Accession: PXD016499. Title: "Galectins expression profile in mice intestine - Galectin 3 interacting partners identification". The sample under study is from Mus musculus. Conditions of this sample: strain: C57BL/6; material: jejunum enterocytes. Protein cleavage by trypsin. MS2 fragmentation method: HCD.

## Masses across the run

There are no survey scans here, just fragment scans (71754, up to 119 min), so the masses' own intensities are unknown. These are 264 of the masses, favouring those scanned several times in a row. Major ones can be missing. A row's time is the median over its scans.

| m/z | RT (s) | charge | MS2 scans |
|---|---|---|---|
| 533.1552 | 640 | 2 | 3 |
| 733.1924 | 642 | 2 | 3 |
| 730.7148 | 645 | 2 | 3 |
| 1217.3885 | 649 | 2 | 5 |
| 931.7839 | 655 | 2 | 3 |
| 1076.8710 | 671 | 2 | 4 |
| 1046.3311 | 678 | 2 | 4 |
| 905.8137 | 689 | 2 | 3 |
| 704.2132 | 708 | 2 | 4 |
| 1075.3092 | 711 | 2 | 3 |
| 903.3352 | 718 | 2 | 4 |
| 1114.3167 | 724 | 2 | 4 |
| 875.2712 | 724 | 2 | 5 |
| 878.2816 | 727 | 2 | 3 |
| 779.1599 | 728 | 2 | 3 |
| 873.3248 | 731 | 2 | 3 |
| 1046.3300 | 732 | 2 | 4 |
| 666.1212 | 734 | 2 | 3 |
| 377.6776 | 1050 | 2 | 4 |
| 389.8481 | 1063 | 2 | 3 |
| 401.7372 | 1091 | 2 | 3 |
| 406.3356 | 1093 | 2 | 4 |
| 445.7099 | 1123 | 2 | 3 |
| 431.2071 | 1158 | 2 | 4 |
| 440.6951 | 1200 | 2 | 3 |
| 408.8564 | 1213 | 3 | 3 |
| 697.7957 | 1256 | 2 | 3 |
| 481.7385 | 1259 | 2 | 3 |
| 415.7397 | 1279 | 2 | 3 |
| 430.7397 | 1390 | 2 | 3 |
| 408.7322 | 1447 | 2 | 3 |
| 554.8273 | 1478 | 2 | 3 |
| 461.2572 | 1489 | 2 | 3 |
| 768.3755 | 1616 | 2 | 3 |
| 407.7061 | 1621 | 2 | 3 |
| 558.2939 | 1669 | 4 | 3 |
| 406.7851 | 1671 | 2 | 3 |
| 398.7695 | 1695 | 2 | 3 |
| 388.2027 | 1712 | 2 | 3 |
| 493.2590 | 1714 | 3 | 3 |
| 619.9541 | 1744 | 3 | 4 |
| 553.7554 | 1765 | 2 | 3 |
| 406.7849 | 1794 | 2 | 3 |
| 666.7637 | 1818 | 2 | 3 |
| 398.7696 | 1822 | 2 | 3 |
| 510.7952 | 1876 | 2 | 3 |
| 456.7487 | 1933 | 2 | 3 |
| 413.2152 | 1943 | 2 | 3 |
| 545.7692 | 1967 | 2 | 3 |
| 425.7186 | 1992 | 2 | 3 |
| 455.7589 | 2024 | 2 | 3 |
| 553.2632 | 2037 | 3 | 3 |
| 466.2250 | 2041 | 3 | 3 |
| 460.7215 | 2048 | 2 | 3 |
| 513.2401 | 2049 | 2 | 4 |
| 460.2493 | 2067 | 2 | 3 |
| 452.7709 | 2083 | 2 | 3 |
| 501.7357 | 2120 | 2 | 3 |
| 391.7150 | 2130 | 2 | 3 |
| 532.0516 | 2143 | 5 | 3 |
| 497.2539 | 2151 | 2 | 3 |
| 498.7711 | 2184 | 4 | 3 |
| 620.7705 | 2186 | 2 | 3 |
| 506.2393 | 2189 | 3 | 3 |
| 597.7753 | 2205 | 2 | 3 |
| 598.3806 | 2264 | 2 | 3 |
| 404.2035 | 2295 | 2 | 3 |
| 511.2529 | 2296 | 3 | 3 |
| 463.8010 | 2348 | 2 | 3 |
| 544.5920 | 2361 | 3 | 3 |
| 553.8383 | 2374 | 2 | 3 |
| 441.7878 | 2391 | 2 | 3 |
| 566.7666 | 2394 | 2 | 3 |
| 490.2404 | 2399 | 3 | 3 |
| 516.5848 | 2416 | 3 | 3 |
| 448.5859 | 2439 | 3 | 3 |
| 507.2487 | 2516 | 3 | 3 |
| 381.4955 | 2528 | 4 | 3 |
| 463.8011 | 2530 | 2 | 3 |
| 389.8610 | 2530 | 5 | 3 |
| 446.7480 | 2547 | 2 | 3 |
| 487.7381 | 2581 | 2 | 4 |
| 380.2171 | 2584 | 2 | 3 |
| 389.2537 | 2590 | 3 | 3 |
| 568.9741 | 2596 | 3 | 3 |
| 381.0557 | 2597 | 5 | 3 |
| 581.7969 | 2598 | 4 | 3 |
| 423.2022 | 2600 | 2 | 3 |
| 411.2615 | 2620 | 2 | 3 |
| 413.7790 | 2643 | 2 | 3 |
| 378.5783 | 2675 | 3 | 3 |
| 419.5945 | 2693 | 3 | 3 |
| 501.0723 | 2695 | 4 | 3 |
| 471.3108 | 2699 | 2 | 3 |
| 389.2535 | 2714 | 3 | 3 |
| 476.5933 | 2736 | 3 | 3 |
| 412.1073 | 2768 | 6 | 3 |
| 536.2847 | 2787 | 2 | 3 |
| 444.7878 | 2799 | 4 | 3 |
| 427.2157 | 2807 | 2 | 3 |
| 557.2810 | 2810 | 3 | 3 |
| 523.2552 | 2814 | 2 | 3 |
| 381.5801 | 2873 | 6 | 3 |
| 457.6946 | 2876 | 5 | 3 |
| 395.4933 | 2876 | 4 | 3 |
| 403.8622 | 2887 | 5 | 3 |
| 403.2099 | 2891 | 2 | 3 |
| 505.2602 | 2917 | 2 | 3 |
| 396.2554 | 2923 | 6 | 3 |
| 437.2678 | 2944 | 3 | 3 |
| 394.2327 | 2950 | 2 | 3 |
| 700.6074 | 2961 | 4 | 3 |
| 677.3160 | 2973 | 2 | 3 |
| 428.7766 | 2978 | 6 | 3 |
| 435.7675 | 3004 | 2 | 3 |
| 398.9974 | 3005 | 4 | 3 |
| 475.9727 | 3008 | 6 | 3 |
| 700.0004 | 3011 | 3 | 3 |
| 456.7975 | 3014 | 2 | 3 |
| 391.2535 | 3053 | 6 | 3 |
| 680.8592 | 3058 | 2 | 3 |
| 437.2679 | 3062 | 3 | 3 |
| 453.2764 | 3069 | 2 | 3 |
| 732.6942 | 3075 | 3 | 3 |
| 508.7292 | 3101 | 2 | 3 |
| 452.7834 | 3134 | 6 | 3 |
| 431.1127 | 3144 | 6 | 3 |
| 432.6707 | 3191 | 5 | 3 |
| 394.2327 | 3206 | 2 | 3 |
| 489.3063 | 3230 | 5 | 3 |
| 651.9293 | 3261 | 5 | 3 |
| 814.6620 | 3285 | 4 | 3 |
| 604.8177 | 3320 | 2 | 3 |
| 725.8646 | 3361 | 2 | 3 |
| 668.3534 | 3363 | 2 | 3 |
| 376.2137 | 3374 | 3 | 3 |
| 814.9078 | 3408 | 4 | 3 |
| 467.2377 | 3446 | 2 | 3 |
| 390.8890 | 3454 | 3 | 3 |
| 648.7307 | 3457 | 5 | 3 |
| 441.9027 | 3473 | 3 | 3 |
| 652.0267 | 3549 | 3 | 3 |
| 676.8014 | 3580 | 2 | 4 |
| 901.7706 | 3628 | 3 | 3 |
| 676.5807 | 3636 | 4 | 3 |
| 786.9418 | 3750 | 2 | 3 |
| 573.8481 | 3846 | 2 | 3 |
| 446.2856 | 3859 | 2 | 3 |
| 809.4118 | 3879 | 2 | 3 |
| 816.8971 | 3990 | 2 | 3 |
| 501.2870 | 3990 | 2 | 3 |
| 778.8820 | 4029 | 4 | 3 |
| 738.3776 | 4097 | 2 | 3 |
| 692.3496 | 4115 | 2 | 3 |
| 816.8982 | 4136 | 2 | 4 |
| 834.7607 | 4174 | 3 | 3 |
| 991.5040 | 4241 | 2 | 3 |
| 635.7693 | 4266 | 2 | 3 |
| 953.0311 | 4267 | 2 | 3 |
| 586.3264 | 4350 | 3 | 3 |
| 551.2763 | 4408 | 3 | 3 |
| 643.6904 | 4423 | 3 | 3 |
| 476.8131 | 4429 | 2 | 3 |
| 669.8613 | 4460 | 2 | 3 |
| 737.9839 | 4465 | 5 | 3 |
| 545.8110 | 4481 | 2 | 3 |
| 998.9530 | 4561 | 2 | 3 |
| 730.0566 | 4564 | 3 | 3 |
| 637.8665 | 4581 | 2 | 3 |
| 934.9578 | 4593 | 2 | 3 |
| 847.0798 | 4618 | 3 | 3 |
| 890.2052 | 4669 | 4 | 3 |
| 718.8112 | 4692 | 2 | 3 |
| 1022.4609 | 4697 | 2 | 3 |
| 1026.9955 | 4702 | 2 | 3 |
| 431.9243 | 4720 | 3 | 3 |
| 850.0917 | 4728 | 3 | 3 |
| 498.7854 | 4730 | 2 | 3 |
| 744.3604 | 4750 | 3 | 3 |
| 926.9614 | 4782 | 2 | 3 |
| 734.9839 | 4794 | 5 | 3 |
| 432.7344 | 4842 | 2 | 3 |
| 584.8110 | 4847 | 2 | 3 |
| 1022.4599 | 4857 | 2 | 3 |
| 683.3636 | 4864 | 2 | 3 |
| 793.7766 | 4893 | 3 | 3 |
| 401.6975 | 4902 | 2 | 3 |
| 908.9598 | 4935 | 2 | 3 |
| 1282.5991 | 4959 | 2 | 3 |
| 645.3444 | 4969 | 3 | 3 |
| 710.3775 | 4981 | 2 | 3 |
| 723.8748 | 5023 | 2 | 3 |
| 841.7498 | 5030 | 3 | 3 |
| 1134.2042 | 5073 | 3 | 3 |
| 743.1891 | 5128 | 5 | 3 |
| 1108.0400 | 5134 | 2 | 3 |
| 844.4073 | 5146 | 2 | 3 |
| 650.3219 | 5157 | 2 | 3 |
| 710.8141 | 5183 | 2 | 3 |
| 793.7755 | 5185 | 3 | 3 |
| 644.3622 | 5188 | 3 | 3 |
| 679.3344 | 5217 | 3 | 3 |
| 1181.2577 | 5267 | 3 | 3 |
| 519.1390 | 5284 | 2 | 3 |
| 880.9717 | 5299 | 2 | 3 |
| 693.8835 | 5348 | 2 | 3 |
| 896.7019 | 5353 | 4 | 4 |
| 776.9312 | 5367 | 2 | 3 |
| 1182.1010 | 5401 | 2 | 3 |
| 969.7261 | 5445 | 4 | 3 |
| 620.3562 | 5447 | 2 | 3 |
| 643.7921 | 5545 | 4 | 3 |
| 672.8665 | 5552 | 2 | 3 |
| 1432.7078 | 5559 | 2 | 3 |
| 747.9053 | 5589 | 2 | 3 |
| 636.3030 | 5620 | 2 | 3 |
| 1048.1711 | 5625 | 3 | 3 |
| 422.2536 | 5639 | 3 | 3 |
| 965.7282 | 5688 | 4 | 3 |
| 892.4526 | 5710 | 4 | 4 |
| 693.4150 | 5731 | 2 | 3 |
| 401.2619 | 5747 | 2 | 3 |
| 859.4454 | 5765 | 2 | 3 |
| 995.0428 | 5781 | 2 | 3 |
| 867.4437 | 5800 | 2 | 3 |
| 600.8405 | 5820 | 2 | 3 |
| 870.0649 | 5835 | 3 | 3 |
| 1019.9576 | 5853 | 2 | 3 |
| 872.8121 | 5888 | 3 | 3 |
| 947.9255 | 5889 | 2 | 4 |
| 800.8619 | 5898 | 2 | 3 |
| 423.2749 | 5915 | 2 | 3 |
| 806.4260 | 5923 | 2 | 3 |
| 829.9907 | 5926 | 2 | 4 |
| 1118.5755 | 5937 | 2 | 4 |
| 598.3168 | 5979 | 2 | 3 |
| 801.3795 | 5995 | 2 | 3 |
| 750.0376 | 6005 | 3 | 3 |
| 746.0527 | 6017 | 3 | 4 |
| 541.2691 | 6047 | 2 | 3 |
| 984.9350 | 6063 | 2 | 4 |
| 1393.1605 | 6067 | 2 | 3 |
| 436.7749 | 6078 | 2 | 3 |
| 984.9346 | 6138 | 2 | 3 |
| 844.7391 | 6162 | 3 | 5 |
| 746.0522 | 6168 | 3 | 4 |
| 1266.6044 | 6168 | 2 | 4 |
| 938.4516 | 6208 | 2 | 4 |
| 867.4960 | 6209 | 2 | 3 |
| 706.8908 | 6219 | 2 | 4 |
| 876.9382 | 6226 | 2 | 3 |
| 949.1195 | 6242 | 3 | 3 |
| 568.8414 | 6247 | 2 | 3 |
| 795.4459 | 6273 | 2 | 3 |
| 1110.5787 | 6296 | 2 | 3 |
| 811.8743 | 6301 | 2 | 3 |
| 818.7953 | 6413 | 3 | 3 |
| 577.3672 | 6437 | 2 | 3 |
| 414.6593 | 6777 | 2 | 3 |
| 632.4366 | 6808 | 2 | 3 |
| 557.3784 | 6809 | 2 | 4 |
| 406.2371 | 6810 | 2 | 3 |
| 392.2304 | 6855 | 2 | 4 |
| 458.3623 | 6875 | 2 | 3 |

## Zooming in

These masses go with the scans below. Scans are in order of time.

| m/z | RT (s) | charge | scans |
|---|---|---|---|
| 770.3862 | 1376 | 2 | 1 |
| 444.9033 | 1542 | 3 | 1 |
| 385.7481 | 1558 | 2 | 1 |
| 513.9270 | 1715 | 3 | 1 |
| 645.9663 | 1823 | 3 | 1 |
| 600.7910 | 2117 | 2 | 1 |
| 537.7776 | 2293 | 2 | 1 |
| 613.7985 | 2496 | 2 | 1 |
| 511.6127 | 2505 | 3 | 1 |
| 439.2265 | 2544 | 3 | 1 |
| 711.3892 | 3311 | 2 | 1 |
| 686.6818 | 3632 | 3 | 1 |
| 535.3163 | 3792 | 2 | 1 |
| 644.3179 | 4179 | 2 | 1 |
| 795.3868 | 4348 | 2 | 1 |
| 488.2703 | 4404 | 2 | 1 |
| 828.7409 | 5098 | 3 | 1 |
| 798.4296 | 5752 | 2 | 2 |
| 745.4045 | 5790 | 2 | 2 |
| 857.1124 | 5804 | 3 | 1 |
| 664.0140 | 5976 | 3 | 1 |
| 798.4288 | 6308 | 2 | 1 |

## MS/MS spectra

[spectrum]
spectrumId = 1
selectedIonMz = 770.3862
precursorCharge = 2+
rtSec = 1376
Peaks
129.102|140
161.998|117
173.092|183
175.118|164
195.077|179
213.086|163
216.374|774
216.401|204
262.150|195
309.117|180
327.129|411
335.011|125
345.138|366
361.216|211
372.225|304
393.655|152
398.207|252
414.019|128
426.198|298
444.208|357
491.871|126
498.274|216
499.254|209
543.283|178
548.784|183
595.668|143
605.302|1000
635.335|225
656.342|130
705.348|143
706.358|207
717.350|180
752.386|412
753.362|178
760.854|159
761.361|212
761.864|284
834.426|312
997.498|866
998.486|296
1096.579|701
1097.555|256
Peptide matches: {"(ac)-STNVVYQAHHVSR": "90%"}
Peak annotations:
- y8, 997.50
- y9, 1096.58
- b3-18, 327.13
- b3, 345.14
- b4, 444.21
- y7, 834.43
- b4-18, 426.20
- precursor-17^2+, 761.86
- y5, 635.34
- y4, 498.27
- y3, 361.22
- y8^2+, 499.25
- y2, 262.15
- y9^2+, 548.78
- b5, 543.28
- y1, 175.12
- b2-18, 213.09

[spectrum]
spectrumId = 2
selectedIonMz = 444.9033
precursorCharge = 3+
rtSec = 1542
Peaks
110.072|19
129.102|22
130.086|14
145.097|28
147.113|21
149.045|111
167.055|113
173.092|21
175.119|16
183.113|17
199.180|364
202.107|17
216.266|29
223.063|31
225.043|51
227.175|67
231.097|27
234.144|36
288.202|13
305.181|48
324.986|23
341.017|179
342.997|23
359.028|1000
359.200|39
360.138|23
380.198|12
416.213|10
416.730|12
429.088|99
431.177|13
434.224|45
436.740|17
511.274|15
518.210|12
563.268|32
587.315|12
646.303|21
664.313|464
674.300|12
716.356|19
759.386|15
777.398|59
Peptide matches: {"QVC(cam)LLAHAHGAR": "90%"}
Peak annotations:
- immonium H, 110.07
- y1, 175.12
- y5, 511.27
- y8^2+, 416.73

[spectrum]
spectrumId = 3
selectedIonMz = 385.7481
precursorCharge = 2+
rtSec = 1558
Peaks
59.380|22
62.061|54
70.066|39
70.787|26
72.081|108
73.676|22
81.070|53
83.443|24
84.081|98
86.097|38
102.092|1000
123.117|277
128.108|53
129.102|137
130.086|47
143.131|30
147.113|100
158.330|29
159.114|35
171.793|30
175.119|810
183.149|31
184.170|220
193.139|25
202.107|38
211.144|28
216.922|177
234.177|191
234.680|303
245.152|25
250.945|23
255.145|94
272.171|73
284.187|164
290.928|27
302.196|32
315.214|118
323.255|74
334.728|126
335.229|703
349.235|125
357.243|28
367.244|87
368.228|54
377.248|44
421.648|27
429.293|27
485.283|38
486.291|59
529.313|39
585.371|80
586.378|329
Peptide matches: unassigned

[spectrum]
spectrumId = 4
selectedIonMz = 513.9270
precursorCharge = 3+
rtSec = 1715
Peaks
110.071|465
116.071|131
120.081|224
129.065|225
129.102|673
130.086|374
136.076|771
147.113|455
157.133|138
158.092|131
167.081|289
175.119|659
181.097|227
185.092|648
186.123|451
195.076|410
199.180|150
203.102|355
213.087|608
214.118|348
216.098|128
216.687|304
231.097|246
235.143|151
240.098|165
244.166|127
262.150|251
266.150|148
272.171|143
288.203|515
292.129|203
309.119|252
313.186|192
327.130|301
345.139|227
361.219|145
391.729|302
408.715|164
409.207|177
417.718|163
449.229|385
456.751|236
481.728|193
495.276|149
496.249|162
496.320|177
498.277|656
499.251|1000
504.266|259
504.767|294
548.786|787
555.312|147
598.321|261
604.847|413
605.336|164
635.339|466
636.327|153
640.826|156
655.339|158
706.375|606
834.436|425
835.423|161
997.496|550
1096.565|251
The same neutral mass as scan 1, at another charge, but 6 min later. Shared peaks include that scan's y3, y4, y5, y7, y8, y8^2+, y9 and y9^2+.
Peptide matches: {"(ac)-STNVVYQAHHVSR": "85%"}
Peak annotations:
- y8^2+, 499.25
- y9^2+, 548.79
- immonium Y, 136.08
- y1, 175.12
- y4, 498.28
- b2-18, 213.09
- y6, 706.38
- y8, 997.50
- y5, 635.34
- immonium H, 110.07
- int NV-28, 186.12
- y7, 834.44
- a2, 203.10
- int NV, 214.12
- b3-18, 327.13
- y10^2+, 598.32
- y2, 262.15
- y9, 1096.57
- b2, 231.10
- b3, 345.14
- int YQ, 292.13
- int NVV, 313.19
- y7-17^2+, 409.21
- y7-18^2+, 408.72
- y7^2+, 417.72
- y11^2+, 655.34
- y3, 361.22
- y1-17, 158.09
- int TN, 216.10

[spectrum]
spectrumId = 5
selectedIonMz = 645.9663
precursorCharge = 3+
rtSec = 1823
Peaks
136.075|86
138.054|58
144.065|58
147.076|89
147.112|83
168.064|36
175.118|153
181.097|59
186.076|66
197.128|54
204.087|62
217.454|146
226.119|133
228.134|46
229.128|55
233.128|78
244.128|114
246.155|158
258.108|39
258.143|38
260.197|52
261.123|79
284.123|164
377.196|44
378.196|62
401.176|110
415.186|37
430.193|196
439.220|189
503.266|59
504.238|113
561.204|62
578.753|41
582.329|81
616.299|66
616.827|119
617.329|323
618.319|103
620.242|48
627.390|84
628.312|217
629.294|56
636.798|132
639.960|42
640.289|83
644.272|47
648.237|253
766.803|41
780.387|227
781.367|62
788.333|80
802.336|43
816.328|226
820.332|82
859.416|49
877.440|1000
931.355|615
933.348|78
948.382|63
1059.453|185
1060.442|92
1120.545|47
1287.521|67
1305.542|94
Peptide matches: {"REDC(cam)SPADKPYIEEAR": "99%"}
Peak annotations:
- y7, 877.44
- b8, 931.36
- y5, 617.33
- b5, 648.24
- y6, 780.39
- b7, 816.33
- y7^2+, 439.22
- b9, 1059.45
- int PAD, 284.12
- y2, 246.16
- y1, 175.12
- int DK, 244.13
- y4, 504.24
- b3, 401.18
- immonium Y, 136.08
- precursor-17^3+, 640.29
- a7, 788.33
- int PY, 261.12
- int PY-28, 233.13
- b4, 561.20
- y8^2+, 503.27
- y2-17, 229.13
- y7-18, 859.42
- a5, 620.24
- y9, 1120.55
- precursor-18^3+, 639.96
- b10^2+, 578.75

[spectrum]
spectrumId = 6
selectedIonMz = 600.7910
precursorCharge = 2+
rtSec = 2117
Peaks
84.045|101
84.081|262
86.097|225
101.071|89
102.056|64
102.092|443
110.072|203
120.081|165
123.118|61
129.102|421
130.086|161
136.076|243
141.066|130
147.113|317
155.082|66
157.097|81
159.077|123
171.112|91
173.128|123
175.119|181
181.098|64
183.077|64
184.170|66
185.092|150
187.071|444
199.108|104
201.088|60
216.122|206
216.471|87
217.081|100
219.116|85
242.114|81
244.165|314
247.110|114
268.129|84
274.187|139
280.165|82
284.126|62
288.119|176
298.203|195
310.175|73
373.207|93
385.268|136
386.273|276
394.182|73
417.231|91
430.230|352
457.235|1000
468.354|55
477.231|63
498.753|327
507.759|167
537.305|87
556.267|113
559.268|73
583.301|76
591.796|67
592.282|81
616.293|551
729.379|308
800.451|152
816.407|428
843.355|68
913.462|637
Peptide matches: {"ADTPSLGEGPEK": "99%"}
Peak annotations:
- y9^2+, 457.24
- y9, 913.46
- y6, 616.29
- b2, 187.07
- y8, 816.41
- y1-18, 129.10
- y4, 430.23
- y10-18^2+, 498.75
- y1, 147.11
- y7, 729.38
- immonium K-17, 84.08
- immonium L/I, 86.10
- b3, 288.12
- y10^2+, 507.76
- y1-17, 130.09
- int PS, 185.09
- a2, 159.08
- y11-18^2+, 556.27
- int TP, 199.11
- immonium E-18, 84.05
- int DT, 217.08
- y3, 373.21
- int LG, 171.11
- precursor-17^2+, 592.28
- int PS-28, 157.10
- y5, 559.27
- int GP, 155.08
- int TP-18, 181.10
- immonium E, 102.06
- int EGP, 284.13

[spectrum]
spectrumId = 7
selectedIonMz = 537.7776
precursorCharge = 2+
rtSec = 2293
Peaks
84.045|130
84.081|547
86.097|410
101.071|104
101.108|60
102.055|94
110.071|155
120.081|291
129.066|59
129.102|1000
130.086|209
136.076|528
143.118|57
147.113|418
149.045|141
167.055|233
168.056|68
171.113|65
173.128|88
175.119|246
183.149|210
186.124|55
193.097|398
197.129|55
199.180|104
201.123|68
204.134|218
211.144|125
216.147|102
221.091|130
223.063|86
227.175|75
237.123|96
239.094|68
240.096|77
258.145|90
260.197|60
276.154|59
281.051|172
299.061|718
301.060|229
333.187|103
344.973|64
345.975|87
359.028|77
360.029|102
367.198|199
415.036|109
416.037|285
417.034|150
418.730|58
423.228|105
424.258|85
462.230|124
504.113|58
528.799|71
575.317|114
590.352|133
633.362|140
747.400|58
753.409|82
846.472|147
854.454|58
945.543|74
Peptide matches: {"GYTYTASAIK": "99%"}
Peak annotations:
- y1-18, 129.10
- immonium K-17, 84.08
- immonium Y, 136.08
- y1, 147.11
- immonium L/I, 86.10
- a2, 193.10
- y1-17, 130.09
- y6, 590.35
- b2, 221.09
- y7, 753.41
- y2, 260.20
- immonium K, 101.11
- y8, 854.45
- y8-18^2+, 418.73
Probable second peptide in the scan: KVVNPLFEK (2+), giving y2 276.15, y5 633.36, y6 747.40, y7 846.47, y8 945.54

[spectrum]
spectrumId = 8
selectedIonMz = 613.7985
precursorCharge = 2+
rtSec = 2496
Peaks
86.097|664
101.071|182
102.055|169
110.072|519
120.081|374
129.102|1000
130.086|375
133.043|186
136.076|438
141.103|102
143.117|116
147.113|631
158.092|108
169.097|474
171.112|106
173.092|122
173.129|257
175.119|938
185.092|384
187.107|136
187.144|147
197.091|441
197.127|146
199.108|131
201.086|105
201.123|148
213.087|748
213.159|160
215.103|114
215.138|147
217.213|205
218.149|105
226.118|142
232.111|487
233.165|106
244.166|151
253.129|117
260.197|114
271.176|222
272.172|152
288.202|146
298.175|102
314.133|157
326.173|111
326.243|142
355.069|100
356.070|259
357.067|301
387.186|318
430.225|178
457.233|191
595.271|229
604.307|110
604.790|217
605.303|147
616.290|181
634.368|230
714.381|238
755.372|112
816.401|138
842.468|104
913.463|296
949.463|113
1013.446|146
Relative to scan 6, the neutral mass is about 26.01 Da heavier. Shared peaks include that scan's y1, y4, y6, y8, y9 and y9^2+. Moved by the same mass: scan 6's b2 to 213.09, b3 to 314.13.
Peptide matches: {"(+26)-ADTPSLGEGPEK": "75%"}
Peak annotations:
- y1-18, 129.10
- b2, 213.09
- immonium L/I, 86.10
- y1, 147.11
- a2, 185.09
- y1-17, 130.09
- int SLGE, 387.19
- y9, 913.46
- precursor-18^2+, 604.79
- y9^2+, 457.23
- y6, 616.29
- y4, 430.23
- immonium E, 102.06
- b3, 314.13
- y8, 816.40
- int PSL, 298.18

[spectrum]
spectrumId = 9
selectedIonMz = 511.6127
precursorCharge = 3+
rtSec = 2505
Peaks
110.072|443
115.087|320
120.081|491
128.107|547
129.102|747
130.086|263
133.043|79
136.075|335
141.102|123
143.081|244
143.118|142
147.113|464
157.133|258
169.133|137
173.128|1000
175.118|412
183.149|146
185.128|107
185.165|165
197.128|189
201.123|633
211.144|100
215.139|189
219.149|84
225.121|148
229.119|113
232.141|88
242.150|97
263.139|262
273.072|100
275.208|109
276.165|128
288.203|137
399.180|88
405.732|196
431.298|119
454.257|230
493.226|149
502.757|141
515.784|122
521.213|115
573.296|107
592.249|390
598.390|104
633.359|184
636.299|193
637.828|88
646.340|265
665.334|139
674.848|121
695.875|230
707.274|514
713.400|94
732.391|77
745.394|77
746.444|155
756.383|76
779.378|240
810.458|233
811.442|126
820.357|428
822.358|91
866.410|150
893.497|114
Peptide matches: {"AAVFNHFISDGVKK": "99%"}
Peak annotations:
- y1-18, 129.10
- immonium F, 120.08
- y1, 147.11
- immonium H, 110.07
- a2, 115.09
- y11^2+, 646.34
- y1-17, 130.09
- b2, 143.08
- y12^2+, 695.88
- y6, 633.36
- y7, 746.44
- y9^2+, 515.78
- y4, 431.30
- y8, 893.50
- y2, 275.21
- b3, 242.15
- y11-17^2+, 637.83
- int FNH, 399.18

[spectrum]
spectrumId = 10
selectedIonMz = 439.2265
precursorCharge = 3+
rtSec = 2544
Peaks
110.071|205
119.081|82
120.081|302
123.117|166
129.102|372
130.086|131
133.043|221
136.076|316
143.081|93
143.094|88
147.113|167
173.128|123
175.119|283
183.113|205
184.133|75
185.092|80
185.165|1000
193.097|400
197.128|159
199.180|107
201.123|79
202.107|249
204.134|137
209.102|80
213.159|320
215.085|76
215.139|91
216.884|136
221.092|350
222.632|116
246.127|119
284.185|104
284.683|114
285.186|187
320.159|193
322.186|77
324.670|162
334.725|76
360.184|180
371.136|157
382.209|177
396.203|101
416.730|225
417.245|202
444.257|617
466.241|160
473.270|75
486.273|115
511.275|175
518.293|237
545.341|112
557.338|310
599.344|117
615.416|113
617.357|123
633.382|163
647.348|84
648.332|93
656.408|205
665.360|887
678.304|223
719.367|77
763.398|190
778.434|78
Compared with scan 2, this peptide measures about 17.03 Da lighter. Shared peaks include scan 2's y1, y5 and y8^2+.
Peptide matches: {"(pyro)-QVC(cam)LLAHAHGAR": "99%"}
Peak annotations:
- b2-18, 193.10
- y1, 175.12
- y8^2+, 416.73
- immonium C(cam), 133.04
- immonium H, 110.07
- a2, 183.11
- y7^2+, 360.18
- y5, 511.28
- y6^2+, 324.67
- b3, 371.14
- y6, 648.33
- y7, 719.37
- y9^2+, 473.27

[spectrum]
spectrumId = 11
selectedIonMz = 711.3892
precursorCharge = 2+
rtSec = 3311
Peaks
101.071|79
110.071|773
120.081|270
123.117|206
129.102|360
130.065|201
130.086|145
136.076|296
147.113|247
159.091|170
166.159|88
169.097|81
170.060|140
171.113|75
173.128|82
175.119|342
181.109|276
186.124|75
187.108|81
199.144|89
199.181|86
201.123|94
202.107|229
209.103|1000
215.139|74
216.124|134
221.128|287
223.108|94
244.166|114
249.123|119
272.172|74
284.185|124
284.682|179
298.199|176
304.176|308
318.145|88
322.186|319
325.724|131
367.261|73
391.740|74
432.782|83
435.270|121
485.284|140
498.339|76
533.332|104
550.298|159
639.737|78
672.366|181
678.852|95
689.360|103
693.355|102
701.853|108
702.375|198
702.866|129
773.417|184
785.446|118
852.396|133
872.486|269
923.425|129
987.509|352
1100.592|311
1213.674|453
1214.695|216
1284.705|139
Peptide matches: {"HALLDVTPSAIER": "99%"}
Peak annotations:
- b2, 209.10
- immonium H, 110.07
- y11, 1213.67
- y9, 987.51
- y1, 175.12
- b3, 322.19
- y10, 1100.59
- b3-18, 304.18
- a2, 181.11
- y8, 872.49
- y7, 773.42
- y6, 672.37
- b5, 550.30
- y12, 1284.71
- b4, 435.27
- int VT, 201.12
- int VT-28, 173.13

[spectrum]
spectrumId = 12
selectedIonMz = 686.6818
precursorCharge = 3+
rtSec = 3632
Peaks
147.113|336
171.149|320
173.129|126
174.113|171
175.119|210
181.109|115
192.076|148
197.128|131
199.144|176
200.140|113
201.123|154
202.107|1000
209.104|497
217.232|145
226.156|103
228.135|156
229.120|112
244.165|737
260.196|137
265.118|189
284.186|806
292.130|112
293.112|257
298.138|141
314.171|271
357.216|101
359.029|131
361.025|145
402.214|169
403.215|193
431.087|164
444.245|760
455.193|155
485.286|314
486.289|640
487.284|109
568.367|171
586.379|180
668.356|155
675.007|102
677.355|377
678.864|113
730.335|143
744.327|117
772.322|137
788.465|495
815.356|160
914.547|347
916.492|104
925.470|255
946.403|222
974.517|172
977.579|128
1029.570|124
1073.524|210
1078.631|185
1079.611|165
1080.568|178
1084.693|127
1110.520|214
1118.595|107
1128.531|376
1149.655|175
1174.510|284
Peptide matches: {"AHGFEETHATFLQTDLLK": "90%"}
Peak annotations:
- b2, 209.10
- y1, 147.11
- y16^2+, 925.47
- y9, 1078.63
- y10, 1149.66
- b8^2+, 455.19
- y2, 260.20
- b7, 772.32
- y8, 977.58
- a2, 181.11
Probable second peptide in the scan: VVDLMAYM(ox)ASKE (2+), giving b2 199.14, b3 314.17, y6 744.33, y7 815.36, y8 946.40, y10 1174.51

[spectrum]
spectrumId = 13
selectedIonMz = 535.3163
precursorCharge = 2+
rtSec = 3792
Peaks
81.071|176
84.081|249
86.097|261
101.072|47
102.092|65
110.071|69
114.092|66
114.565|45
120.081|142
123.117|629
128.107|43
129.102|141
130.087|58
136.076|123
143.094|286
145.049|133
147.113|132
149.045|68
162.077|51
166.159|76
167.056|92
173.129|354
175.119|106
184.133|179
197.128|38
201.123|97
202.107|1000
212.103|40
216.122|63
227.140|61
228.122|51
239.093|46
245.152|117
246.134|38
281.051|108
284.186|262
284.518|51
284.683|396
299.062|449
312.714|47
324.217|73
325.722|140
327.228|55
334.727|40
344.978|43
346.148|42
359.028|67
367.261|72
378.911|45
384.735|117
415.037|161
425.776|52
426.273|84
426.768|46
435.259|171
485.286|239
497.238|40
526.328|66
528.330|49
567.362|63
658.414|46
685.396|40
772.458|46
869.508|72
Peptide matches: {"TVPNGLDILK": "90%"}
Peak annotations:
- a2, 173.13
- immonium L/I, 86.10
- immonium K-17, 84.08
- y8^2+, 435.26
- y1-18, 129.10
- y1, 147.11
- b2, 201.12
- y8, 869.51
- y1-17, 130.09
- y7, 772.46
- y6, 658.41

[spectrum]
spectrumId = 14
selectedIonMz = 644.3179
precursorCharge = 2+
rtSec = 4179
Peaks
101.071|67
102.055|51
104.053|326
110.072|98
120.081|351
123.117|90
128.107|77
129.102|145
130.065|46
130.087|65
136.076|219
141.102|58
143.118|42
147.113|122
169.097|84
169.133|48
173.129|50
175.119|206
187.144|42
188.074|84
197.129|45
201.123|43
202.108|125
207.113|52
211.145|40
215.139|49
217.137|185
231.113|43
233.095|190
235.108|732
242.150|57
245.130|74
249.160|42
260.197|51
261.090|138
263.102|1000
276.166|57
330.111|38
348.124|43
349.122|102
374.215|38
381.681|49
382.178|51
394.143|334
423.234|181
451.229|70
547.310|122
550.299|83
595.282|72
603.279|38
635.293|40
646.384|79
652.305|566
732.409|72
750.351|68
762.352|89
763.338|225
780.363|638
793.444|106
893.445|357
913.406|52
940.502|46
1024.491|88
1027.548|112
Peptide matches: {"MESFFVGETLK": "99%"}
Peak annotations:
- immonium F, 120.08
- immonium M, 104.05
- a2, 233.10
- y1-18, 129.10
- b2, 261.09
- y1, 147.11
- y5, 547.31
- y9, 1027.55
- y7, 793.44
- y6, 646.38
- y1-17, 130.09
- y2, 260.20
- immonium E, 102.06
- b3, 348.12
- b3-18, 330.11
Probable second peptide in the scan: DFMIQGGDFTR (2+), giving y1 175.12, b2 263.10, y2 276.17, b3 394.14, y3 423.23, y5 595.28, y6 652.31, y7 780.36, y8 893.45, y9 1024.49

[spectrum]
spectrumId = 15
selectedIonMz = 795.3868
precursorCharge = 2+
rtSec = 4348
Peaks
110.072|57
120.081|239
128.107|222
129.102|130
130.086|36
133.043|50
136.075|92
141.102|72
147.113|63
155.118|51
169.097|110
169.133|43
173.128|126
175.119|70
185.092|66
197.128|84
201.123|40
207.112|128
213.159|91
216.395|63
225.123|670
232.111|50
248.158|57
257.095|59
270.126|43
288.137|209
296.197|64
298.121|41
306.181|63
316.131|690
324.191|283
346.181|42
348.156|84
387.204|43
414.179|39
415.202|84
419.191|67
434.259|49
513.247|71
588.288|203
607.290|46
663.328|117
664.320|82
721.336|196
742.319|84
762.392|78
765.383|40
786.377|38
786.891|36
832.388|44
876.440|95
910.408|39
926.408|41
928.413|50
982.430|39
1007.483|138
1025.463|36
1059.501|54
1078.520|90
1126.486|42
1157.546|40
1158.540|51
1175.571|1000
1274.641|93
Peptide matches: {"(ac)-LC(cam)VPAMNVNDSVTK": "85%"}
Peak annotations:
- y11, 1175.57
- b2, 316.13
- a1, 128.11
- a2, 288.14
- y11^2+, 588.29
- y9, 1007.48
- y1-18, 129.10
- int VT-28, 173.13
- y6, 663.33
- int PA, 169.10
- y8, 876.44
- y12, 1274.64
- y10, 1078.52
- int VP, 197.13
- b3, 415.20
- y7, 762.39
- int PA-28, 141.10
- int PAMNV, 513.25
- y1, 147.11
- y2, 248.16
- y11-17, 1158.54
- immonium C(cam), 133.04
- y4, 434.26
- int VP-28, 169.13
- a3, 387.20
- b2-18, 298.12
- int VT, 201.12
- b8-17, 910.41
- int PAMN, 414.18
- precursor-18^2+, 786.38
- y1-17, 130.09

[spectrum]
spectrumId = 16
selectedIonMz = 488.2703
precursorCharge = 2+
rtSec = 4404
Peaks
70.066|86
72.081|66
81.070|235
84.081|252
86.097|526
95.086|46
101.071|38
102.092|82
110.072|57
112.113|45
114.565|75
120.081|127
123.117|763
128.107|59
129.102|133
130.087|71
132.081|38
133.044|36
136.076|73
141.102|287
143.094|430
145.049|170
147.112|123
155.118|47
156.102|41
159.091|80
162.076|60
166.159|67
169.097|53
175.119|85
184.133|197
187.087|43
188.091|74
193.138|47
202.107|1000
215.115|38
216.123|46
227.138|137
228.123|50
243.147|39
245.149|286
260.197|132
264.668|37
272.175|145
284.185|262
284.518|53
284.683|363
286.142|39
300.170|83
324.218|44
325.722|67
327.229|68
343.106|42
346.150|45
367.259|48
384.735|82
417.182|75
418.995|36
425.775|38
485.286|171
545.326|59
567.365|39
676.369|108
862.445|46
Peptide matches: {"IWMGIDLK": "99%"}
Peak annotations:
- immonium L/I, 86.10
- immonium K-17, 84.08
- a2, 272.18
- y1-18, 129.10
- y2, 260.20
- y1, 147.11
- y6, 676.37
- b2, 300.17
- immonium W, 159.09
- y1-17, 130.09
- y5, 545.33
- y7, 862.45

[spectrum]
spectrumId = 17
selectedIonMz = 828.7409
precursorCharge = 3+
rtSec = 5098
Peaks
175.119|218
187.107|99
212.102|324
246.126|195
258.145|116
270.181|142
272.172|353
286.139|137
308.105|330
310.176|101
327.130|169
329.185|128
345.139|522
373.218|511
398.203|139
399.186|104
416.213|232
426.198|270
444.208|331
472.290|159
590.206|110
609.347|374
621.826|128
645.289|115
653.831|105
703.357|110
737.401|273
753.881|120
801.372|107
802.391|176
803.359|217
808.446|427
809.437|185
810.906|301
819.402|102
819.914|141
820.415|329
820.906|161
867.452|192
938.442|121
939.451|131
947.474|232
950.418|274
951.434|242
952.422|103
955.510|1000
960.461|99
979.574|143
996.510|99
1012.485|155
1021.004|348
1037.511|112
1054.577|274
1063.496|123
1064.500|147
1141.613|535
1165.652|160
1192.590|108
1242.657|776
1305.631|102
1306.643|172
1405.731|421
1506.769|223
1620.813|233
Peptide matches: {"GTADVFC(cam)INTYTSVFAQHVTPR": "99%"}
Peak annotations:
- y8, 955.51
- y11, 1242.66
- y10, 1141.61
- b4, 345.14
- y3, 373.22
- y7, 808.45
- y12, 1405.73
- y5, 609.35
- y2, 272.17
- y17^2+, 1021.00
- b5, 444.21
- int FC(cam), 308.11
- b3-18, 212.10
- y14^2+, 810.91
- y9, 1054.58
- y6, 737.40
- b5-18, 426.20
- y14, 1620.81
- a5, 416.21
- y16^2+, 947.47
- y13, 1506.77
- y1, 175.12
- y15^2+, 867.45
- y14-17^2+, 802.39
- b4-18, 327.13
- y4, 472.29
- y17-17^2+, 1012.49
- int ADV, 286.14
- y11^2+, 621.83
- y13^2+, 753.88
- y12^2+, 703.36
- int SV, 187.11

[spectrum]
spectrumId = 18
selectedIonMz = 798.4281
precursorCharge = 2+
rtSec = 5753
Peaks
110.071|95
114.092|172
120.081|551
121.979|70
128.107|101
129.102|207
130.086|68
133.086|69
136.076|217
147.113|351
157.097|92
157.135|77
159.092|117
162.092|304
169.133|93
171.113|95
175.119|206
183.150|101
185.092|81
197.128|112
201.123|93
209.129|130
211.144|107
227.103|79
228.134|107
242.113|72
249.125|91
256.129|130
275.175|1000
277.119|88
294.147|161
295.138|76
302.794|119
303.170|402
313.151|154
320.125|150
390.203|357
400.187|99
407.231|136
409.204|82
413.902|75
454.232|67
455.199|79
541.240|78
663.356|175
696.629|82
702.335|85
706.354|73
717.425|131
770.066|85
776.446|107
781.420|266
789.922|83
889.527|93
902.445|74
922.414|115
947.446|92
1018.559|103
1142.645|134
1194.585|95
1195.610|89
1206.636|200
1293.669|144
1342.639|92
Peptide matches: {"(+26)-LYSPSQIGAFVLM(ox)K": "85%"}
Peak annotations:
- a2, 275.18
- immonium F, 120.08
- b2, 303.17
- b3, 390.20
- y1, 147.11
- y7, 781.42
- immonium Y, 136.08
- y1-18, 129.10
- y11, 1206.64
- y2, 294.15
- int PSQ, 313.15
- y12, 1293.67
- y3, 407.23
- y11-64, 1142.65
- y7-64, 717.43
- int IG, 171.11
- int SP-28, 157.10
- y2-17, 277.12
- b6, 702.34
- precursor-17^2+, 789.92
- int SP, 185.09
- int PSQ-18, 295.14
- y1-17, 130.09

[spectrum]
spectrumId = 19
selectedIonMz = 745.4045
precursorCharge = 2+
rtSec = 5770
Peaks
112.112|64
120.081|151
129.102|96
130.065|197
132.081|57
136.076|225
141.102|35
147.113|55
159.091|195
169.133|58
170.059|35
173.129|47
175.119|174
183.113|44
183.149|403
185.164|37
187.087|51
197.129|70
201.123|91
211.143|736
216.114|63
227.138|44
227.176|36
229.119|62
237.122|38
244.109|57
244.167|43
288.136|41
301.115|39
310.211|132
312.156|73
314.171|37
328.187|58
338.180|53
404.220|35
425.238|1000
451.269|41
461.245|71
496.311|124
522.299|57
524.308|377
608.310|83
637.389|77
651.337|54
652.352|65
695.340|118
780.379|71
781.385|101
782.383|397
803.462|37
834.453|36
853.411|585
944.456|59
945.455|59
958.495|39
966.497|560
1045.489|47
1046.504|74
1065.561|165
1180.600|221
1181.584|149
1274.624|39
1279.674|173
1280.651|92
Peptide matches: none found

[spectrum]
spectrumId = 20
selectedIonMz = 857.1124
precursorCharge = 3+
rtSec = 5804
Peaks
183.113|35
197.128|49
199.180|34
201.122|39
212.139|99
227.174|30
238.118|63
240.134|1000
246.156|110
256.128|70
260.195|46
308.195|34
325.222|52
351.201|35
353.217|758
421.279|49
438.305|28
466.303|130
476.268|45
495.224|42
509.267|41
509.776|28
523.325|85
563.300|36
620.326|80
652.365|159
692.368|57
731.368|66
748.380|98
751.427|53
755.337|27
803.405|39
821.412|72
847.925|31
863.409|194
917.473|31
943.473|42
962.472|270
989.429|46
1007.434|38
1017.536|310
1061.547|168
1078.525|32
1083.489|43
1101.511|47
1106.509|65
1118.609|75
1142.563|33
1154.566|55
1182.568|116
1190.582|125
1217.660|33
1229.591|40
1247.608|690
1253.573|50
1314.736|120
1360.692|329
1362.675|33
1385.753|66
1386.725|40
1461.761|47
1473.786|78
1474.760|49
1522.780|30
Peptide matches: {"REFTGSQNSVFPVFDNLLLLDR selected as M+2": "40%"}
Peak annotations:
- y18^2+, 1017.54
- y11, 1314.74
- y9, 1118.61
- b10, 1106.51
- b11, 1253.57
- b9-18, 989.43
- b9-18^2+, 495.22
- b9, 1007.43
- y10, 1217.66

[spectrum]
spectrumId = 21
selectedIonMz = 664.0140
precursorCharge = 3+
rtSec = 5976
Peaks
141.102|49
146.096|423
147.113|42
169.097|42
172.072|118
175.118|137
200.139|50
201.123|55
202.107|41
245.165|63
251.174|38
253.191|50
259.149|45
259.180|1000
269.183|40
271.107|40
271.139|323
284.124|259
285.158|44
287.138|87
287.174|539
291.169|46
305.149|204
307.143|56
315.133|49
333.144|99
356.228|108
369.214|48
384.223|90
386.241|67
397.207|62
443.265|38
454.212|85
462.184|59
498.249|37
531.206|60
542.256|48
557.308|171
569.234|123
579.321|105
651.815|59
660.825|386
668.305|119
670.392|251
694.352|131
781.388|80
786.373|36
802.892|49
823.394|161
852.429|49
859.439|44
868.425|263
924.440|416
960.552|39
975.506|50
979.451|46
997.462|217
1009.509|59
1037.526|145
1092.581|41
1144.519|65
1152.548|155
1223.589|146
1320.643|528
Peptide matches: {"(+26)-LFVGNLPADITEDEFKR": "85%"}
Peak annotations:
- a2, 259.18
- b2, 287.17
- y11, 1320.64
- y7, 924.44
- y11^2+, 660.83
- int VGN, 271.14
- int PAD, 284.12
- b6, 670.39
- b5, 557.31
- y6, 823.39
- y9, 1152.55
- y10, 1223.59
- y8, 1037.53
- y1, 175.12
- y5, 694.35
- int GN, 172.07
- y4, 579.32
- int VGNL, 384.22
- y7-17^2+, 454.21
- b3, 386.24
- int LPAD, 397.21
- y11-18^2+, 651.82
- int PA-28, 141.10
- y14^2+, 802.89
- y15^2+, 852.43
- int GNL, 285.16
- int PA, 169.10
- b4, 443.27

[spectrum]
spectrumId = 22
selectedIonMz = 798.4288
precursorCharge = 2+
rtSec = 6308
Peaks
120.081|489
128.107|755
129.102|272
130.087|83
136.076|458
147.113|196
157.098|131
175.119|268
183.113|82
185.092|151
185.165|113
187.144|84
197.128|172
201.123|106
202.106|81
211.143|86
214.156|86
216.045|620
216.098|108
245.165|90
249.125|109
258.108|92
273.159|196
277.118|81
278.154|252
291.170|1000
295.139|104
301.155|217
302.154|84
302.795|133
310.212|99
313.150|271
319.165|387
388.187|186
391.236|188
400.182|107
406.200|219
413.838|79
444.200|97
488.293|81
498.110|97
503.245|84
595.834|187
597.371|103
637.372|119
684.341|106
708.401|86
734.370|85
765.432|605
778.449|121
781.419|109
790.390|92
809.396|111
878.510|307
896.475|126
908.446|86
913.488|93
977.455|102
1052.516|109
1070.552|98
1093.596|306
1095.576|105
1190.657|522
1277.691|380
Peptide matches: {"(ac)-LYSPSQIGAFVLMK": "75%"}
Peak annotations:
- a2, 291.17
- a1, 128.11
- y7, 765.43
- y11, 1190.66
- immonium F, 120.08
- immonium Y, 136.08
- b2, 319.17
- y12, 1277.69
- y8, 878.51
- y10, 1093.60
- y1-18, 129.10
- int PSQ, 313.15
- y2, 278.15
- b3, 406.20
- b2-18, 301.16
- y1, 147.11
- y3, 391.24
- y11^2+, 595.83
- b3-18, 388.19
- int SP, 185.09
- int SP-28, 157.10
- y5, 637.37
- int SQ, 216.10
- int SPSQ, 400.18
- int PSQ-18, 295.14
- y6, 708.40
- b4, 503.25
- y1-17, 130.09

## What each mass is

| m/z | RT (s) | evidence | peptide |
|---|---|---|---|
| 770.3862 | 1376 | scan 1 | (ac)-STNVVYQAHHVSR |
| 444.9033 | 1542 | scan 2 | QVC(cam)LLAHAHGAR |
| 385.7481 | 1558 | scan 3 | unlabelled |
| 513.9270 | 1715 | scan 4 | (ac)-STNVVYQAHHVSR |
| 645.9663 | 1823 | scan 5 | REDC(cam)SPADKPYIEEAR |
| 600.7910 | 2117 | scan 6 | ADTPSLGEGPEK |
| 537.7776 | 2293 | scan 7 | GYTYTASAIK |
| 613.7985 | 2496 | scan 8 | (+26)-ADTPSLGEGPEK (uncertain) |
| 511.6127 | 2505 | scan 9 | AAVFNHFISDGVKK |
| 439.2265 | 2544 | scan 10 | (pyro)-QVC(cam)LLAHAHGAR |
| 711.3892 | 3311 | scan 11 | HALLDVTPSAIER |
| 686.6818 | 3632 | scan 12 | AHGFEETHATFLQTDLLK |
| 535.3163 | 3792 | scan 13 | TVPNGLDILK |
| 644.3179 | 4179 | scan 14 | MESFFVGETLK |
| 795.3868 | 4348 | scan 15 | (ac)-LC(cam)VPAMNVNDSVTK |
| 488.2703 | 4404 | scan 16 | IWMGIDLK |
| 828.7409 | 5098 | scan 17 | GTADVFC(cam)INTYTSVFAQHVTPR |
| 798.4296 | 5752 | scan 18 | (+26)-LYSPSQIGAFVLM(ox)K |
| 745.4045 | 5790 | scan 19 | unlabelled |
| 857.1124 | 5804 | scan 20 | REFTGSQNSVFPVFDNLLLLDR selected as M+2 (only a guess) |
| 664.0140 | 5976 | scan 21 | (+26)-LFVGNLPADITEDEFKR |
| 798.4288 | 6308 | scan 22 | (ac)-LYSPSQIGAFVLMK (uncertain) |